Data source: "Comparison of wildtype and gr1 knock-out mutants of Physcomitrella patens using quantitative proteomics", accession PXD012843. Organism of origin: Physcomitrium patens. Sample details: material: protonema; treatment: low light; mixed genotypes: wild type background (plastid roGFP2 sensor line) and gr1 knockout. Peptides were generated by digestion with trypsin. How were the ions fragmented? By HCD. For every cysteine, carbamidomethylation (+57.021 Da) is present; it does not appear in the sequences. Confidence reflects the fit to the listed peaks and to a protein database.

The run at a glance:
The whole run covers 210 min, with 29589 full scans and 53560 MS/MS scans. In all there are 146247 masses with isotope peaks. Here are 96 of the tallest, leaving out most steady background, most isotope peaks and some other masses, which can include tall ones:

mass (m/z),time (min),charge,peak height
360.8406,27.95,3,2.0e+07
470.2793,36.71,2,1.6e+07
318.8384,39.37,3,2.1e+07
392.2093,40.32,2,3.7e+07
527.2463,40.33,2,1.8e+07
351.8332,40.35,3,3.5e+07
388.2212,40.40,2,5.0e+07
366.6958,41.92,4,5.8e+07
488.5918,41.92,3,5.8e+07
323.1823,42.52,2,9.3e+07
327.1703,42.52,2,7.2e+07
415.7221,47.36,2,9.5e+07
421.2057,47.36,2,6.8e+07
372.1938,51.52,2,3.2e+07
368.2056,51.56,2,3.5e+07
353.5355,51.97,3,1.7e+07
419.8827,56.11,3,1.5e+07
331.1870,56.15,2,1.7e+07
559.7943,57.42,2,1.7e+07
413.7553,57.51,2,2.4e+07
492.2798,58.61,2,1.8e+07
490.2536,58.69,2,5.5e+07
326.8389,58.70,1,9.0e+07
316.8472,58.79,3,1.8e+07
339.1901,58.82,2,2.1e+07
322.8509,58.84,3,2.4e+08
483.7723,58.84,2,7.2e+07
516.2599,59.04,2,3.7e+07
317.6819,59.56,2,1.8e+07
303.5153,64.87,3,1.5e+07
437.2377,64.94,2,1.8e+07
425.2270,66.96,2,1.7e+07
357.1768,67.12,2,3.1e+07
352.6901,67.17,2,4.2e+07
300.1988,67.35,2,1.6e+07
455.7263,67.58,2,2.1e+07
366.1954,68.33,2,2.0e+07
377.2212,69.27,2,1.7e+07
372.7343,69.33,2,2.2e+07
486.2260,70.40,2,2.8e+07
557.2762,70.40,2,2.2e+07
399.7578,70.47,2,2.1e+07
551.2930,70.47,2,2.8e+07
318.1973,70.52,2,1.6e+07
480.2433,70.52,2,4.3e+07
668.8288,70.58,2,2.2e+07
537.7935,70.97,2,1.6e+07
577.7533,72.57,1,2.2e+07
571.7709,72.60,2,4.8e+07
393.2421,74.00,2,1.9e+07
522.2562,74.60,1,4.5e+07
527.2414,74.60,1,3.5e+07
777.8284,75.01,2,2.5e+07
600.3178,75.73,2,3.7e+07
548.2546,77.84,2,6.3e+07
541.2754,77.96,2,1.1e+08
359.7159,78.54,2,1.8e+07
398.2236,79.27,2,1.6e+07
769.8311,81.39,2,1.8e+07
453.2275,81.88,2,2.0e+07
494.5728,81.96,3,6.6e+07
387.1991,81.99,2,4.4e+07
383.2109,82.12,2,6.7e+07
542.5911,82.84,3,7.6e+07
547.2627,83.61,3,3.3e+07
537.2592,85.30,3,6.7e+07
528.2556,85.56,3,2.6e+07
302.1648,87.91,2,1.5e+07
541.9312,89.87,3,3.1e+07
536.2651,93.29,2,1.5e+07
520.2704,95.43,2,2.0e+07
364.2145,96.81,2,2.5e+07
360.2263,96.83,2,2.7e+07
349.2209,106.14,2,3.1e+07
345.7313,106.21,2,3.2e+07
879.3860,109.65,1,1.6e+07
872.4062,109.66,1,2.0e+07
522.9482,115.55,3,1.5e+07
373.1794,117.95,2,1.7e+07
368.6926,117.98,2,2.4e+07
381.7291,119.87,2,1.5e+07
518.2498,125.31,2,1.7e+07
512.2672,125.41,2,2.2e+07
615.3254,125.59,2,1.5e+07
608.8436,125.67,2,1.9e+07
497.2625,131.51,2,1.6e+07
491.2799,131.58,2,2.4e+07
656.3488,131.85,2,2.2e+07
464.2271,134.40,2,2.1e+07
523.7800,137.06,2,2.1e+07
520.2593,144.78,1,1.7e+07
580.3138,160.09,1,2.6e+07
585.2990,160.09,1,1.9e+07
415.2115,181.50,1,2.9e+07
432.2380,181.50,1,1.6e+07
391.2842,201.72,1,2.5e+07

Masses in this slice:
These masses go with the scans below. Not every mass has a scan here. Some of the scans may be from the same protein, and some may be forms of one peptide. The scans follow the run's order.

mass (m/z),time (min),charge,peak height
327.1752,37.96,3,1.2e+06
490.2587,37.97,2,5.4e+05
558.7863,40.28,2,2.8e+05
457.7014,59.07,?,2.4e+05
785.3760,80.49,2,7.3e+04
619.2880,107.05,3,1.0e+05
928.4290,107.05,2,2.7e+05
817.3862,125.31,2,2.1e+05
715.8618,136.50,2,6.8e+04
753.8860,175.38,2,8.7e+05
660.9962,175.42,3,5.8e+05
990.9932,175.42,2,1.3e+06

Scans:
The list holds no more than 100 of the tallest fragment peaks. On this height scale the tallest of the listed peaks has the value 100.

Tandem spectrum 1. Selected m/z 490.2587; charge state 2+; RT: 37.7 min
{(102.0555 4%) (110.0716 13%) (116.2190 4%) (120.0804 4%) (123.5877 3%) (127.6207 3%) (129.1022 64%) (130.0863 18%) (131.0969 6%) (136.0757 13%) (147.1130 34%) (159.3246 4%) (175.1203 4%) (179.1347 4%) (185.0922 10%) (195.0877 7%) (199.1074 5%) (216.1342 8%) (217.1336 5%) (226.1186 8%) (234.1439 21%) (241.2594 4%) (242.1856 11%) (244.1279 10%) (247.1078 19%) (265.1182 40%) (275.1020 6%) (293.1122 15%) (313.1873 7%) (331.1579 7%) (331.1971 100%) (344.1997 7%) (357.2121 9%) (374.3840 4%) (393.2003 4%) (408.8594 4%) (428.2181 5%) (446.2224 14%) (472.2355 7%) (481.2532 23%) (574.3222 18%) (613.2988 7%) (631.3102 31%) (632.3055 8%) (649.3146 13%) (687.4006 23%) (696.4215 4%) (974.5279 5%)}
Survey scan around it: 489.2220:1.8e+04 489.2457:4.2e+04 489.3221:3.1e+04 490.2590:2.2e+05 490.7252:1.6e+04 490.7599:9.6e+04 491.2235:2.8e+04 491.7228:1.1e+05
Fragment ions:
y1 +K: 147.1130
y2 +S: 234.1439
y3 +P: 331.1971
y4 +D: 446.2224
y5 +K: 574.3222
y6 +L: 687.4006
y6²⁺: 344.1997
b2 +EY: 293.1122
b5 +LKD: 649.3146
y1-H2O: 129.1022
y1-NH3: 130.0863
y2-H2O: 216.1342
y3-H2O: 313.1873
y4-H2O: 428.2181
b2-H2O: 275.1020
b5-H2O: 631.3102
a1: 102.0555
a2: 265.1182
precursor-H2O²⁺: 481.2532
PS internal: 185.0922
LK internal: 242.1856
KD internal: 244.1279
LKD internal: 357.2121
Imm-Y: 136.0757
Assignment: EYLKDPSK
Match probability: 0.99

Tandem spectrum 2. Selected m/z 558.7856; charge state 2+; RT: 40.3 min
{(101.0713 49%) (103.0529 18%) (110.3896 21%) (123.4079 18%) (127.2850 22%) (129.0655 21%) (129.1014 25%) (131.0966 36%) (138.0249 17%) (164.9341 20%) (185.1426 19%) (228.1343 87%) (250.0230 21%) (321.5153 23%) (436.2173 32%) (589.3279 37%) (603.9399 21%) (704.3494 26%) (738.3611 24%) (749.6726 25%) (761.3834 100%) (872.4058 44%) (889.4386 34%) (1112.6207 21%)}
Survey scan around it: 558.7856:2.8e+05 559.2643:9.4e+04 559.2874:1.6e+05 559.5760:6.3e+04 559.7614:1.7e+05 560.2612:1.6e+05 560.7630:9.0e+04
Fragment ions:
y6: 589.3279
y7 +D: 704.3494
y8 +G: 761.3834
y9 +Q: 889.4386
b2 +GA: 129.0655
b3 +V: 228.1343
y1-H2O: 129.1014
y9-NH3: 872.4058
y9-H2O²⁺: 436.2173
a2: 101.0713
Assignment: GAVQGDGTGNLK
Match probability: 0.90

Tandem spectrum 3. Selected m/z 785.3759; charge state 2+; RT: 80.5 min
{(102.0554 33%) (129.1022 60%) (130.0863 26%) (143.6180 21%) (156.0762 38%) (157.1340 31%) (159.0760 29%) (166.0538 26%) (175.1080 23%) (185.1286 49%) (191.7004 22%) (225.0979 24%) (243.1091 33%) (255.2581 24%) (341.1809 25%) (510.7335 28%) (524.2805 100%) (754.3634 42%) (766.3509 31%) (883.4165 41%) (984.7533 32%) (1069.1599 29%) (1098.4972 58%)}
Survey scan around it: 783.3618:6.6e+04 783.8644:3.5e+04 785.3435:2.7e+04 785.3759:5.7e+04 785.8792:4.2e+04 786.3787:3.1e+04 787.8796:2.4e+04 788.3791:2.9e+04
Fragment ions:
y1 +H: 156.0762
y2 +S: 243.1091
y5 +PAL: 524.2805
y7 +TE: 754.3634
y8 +E: 883.4165
y10 +SQ: 1098.4972
b2 +LA: 185.1286
y2-H2O: 225.0979
a2: 157.1340
SA internal: 159.0760
Imm-E: 102.0554
Assignment: LAESASQETEPALSH
Match probability: 0.99

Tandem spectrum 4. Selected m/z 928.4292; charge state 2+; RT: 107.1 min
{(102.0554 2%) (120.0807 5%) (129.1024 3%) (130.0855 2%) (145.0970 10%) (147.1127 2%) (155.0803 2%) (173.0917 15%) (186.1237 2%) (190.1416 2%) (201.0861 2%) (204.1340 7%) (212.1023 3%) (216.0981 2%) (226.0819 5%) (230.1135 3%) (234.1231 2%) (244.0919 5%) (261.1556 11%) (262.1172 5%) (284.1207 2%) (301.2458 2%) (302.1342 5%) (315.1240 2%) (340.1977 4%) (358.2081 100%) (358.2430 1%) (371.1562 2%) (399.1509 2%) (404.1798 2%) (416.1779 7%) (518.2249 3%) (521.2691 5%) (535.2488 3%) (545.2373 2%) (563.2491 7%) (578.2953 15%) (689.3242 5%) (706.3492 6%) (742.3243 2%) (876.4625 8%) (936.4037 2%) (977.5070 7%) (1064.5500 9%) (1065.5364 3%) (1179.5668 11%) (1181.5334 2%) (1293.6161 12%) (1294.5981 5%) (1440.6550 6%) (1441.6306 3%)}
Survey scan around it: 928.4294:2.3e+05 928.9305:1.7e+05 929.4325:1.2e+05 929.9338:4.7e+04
Fragment ions:
y1 +K: 147.1127
y2 +G: 204.1340
y3 +G: 261.1556
y4 +P: 358.2081
y5 +Y: 521.2691
y6 +G: 578.2953
y7 +Q: 706.3492
y9 +GL: 876.4625
y10 +T: 977.5070
y11 +S: 1064.5500
y12 +N(deam): 1179.5668
y13 +N: 1293.6161
y14 +F: 1440.6550
b2 +TA: 173.0917
b3 +E: 302.1342
b4 +N: 416.1779
b5 +F: 563.2491
y1-H2O: 129.1024
y1-NH3: 130.0855
y2-H2O: 186.1237
y4-H2O: 340.1977
y7-NH3: 689.3242
b2-H2O: 155.0803
b3-H2O: 284.1207
b4-NH3: 399.1509
b5-H2O: 545.2373
a2: 145.0970
a5: 535.2488
AE internal: 201.0861
PGG internal: 212.1023
EN-CO internal: 216.0981
EN-H2O internal: 226.0819
NF-CO internal: 234.1231
EN internal: 244.0919
NF internal: 262.1172
Imm-E: 102.0554
Imm-F: 120.0807
Assignment: TAENFNN(deam)STGLQGYPGGK
Match probability: 0.95

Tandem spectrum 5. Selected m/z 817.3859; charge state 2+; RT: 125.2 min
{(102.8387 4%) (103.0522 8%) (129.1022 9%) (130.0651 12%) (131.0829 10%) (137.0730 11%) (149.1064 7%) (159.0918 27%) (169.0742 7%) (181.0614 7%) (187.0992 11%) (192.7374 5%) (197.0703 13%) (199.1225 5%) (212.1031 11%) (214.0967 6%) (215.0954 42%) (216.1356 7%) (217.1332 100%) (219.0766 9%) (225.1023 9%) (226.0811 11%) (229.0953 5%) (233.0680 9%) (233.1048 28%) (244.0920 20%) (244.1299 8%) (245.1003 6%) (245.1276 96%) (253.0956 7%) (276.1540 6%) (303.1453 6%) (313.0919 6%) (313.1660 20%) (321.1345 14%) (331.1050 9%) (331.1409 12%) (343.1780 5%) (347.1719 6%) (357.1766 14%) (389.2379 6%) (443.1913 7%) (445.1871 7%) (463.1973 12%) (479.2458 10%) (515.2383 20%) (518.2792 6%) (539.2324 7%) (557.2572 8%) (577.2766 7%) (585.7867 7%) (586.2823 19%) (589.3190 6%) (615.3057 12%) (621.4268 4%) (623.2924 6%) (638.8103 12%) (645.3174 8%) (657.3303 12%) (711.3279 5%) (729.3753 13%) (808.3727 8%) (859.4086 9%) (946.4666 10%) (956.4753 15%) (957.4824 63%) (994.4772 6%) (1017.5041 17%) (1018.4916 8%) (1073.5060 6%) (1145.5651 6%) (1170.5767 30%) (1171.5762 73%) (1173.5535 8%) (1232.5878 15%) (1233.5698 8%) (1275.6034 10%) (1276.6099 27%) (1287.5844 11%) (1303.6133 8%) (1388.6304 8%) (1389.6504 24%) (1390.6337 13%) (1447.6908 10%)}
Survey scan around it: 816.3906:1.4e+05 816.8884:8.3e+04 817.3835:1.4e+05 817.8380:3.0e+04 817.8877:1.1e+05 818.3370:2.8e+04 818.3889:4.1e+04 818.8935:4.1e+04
Fragment ions:
y2 +EK: 276.1540
y3 +L: 389.2379
y4 +E: 518.2792
y5 +A: 589.3190
y8 +EID: 946.4666
y9 +A: 1017.5041
y10 +Q: 1145.5651
y11 +S: 1232.5878
y12 +A: 1303.6133
y14 +GS: 1447.6908
b3 +WGS: 331.1409
y1-H2O: 129.1022
a3: 303.1453
precursor-H2O²⁺: 808.3727
Imm-W: 159.0918
Assignment: WGSASQAEIDAELEK
Match probability: 0.90

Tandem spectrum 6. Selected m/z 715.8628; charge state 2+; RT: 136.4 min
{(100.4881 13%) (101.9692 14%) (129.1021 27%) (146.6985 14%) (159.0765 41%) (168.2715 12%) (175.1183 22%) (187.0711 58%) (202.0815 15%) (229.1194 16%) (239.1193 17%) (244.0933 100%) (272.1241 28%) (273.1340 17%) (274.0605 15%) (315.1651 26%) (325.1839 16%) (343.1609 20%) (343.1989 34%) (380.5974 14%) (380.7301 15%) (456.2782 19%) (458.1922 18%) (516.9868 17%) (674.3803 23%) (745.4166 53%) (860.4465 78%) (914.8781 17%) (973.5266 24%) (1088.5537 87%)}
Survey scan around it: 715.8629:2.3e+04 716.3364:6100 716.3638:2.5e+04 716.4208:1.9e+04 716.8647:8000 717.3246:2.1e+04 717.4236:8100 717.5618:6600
Fragment ions:
y1 +R: 175.1183
y6: 674.3803
y7 +A: 745.4166
y8 +D: 860.4465
y9 +I: 973.5266
y10 +D: 1088.5537
b2 +DA: 187.0711
b3 +G: 244.0933
b4 +V: 343.1609
b5 +D: 458.1922
a2: 159.0765
a4: 315.1651
DI internal: 229.1194
GVD internal: 272.1241
Assignment: DAGVDIDAGTELVR
Match probability: 0.99

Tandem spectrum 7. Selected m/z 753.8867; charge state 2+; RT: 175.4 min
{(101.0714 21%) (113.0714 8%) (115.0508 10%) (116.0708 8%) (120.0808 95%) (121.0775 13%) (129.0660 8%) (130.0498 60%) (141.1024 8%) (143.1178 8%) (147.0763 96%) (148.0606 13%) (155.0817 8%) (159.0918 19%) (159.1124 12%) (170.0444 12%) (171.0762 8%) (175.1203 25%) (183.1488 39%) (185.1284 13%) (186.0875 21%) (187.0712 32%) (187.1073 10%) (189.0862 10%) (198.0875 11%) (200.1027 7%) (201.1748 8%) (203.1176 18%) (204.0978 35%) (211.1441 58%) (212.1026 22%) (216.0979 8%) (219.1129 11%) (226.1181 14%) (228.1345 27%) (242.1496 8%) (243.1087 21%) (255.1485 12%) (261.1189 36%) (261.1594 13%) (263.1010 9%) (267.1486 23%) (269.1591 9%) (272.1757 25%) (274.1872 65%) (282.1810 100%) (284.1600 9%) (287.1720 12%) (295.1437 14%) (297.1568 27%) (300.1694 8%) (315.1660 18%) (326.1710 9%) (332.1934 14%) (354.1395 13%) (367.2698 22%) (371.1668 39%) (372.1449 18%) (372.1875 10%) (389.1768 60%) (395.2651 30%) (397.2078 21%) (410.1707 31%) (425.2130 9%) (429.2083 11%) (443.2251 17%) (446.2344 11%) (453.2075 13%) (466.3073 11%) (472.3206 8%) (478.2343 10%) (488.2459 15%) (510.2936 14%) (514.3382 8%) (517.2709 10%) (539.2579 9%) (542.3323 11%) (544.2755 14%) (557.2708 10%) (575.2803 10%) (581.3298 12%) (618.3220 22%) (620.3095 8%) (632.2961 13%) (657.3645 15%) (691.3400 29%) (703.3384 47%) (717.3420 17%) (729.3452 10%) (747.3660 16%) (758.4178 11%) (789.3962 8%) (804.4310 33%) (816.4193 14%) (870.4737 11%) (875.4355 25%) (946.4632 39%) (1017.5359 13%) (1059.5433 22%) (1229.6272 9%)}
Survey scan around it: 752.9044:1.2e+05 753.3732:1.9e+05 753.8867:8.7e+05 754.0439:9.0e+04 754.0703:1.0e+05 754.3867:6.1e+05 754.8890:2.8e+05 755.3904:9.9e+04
Fragment ions:
y1 +Q: 147.0763
y2 +G: 204.0978
y3 +G: 261.1189
y4 +Q: 389.1768
y5 +V: 488.2459
y6 +S: 575.2803
y7 +G: 632.2961
y8 +A: 703.3384
y9 +L: 816.4193
b2 +FF: 295.1437
b3 +D: 410.1707
b5 +PL: 620.3095
b6 +A: 691.3400
b7 +L: 804.4310
y1-H2O: 129.0660
y1-NH3: 130.0498
y2-H2O: 186.0875
y2-NH3: 187.0712
y3-H2O: 243.1087
y4-H2O: 371.1668
y6-H2O: 557.2708
b12-NH3: 1229.6272
a2: 267.1486
AGS-H2O internal: 198.0875
AGS internal: 216.0979
LAG internal: 242.1496
PLA internal: 282.1810
SVQ-H2O internal: 297.1568
SVQ internal: 315.1660
DPL internal: 326.1710
GSVQ internal: 372.1875
PLAL internal: 395.2651
DPLA internal: 397.2078
Imm-Q: 101.0714
Imm-F: 120.0808
Assignment: FFDPLALAGSVQGGQ
Match probability: 0.99

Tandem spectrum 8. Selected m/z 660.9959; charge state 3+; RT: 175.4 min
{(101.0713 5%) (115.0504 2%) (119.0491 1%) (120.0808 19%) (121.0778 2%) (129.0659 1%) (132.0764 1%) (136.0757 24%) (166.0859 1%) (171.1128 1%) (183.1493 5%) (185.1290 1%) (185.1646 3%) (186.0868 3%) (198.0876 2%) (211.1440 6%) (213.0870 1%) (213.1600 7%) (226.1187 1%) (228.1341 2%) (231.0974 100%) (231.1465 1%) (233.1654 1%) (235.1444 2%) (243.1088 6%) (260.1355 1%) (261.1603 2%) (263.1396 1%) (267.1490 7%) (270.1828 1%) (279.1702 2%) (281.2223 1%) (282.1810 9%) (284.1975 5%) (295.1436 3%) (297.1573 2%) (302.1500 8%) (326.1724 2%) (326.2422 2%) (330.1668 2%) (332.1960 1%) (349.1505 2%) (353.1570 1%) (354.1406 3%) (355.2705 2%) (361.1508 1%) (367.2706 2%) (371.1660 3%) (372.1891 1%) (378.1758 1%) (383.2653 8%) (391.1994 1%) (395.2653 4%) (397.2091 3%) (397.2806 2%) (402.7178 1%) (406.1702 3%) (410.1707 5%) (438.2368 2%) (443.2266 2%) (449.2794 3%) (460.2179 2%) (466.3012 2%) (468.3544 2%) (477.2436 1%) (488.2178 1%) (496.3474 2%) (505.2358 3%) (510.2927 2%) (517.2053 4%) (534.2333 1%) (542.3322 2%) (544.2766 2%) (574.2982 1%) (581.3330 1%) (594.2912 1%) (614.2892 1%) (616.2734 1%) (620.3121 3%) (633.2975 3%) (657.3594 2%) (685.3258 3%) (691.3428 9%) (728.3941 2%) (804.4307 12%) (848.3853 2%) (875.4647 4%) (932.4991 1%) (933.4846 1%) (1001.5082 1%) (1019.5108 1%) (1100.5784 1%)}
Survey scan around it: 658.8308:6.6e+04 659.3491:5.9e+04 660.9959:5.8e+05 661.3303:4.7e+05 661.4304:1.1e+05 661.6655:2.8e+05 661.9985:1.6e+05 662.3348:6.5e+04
Compared with scan 7, this peptide measures about 474.21 Da heavier. Recurring here: that scan's b2, b3, b5, b6 and b7.
Fragment ions:
y2 +PD: 231.0974
y3 +V: 330.1668
b2 +FF: 295.1436
b3 +D: 410.1707
b5 +PL: 620.3121
b6 +A: 691.3428
b7 +L: 804.4307
b8 +A: 875.4647
b9 +G: 932.4991
b10 +S: 1019.5108
y2-H2O: 213.0870
b10-H2O: 1001.5082
b11-H2O: 1100.5784
a2: 267.1490
GG internal: 115.0504
AG internal: 129.0659
PL-CO internal: 183.1493
LA internal: 185.1290
QG internal: 186.0868
PL internal: 211.1440
VQ internal: 228.1341
YV-CO internal: 235.1444
QGG internal: 243.1088
YV internal: 263.1396
PLA internal: 282.1810
DPL internal: 326.1724
GQY internal: 349.1505
QGGQ internal: 371.1660
GSVQ internal: 372.1891
QYV internal: 391.1994
PLAL internal: 395.2653
DPLA internal: 397.2091
GGQY internal: 406.1702
PLALA internal: 466.3012
Imm-Q: 101.0713
Imm-F: 120.0808
Imm-Y: 136.0757
Assignment: FFDPLALAGSVQGGQYVPD
Match probability: 0.99

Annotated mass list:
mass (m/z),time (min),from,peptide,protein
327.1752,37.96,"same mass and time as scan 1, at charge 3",EYLKDPSK,60S acidic ribosomal protein P0 (A9RZU5)
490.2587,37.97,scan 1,EYLKDPSK,60S acidic ribosomal protein P0 (A9RZU5)
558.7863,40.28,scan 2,GAVQGDGTGNLK,glutamate--tRNA ligase (A0A2K1L7N5)
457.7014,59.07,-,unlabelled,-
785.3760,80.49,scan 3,LAESASQETEPALSH,glutamate--tRNA ligase (A0A2K1L7N5)
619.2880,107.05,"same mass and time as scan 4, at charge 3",TAENFNN(deam)STGLQGYPGGK,"Chlorophyll a-b binding protein, chloroplastic (A0A2K1LAV5)"
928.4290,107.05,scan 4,TAENFNN(deam)STGLQGYPGGK,"Chlorophyll a-b binding protein, chloroplastic (A0A2K1LAV5)"
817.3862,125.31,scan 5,WGSASQAEIDAELEK,glutamate--tRNA ligase (A0A2K1L7N5)
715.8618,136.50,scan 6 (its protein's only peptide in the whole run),DAGVDIDAGTELVR,phosphoribosylformylglycinamidine cyclo-ligase (A0A2K1KI88) (rests on one peptide)
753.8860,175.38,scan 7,FFDPLALAGSVQGGQ,"Chlorophyll a-b binding protein, chloroplastic (A0A2K1LAV5)"
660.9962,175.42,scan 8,FFDPLALAGSVQGGQYVPD,"Chlorophyll a-b binding protein, chloroplastic (A0A2K1LAV5)"
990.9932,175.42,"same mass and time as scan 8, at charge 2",FFDPLALAGSVQGGQYVPD,"Chlorophyll a-b binding protein, chloroplastic (A0A2K1LAV5)"

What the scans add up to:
- Scans 2, 3 and 5: 3 peptides of glutamate--tRNA ligase (LOC112278405, A0A2K1L7N5). These scans cover residues 100-111, 245-259 and 620-634 of its 634 residues.
- Scans 4, 7 and 8: 3 peptides of Chlorophyll a-b binding protein, chloroplastic (LOC112288524, A0A2K1LAV5). These scans cover residues 187-223 of its 264 residues.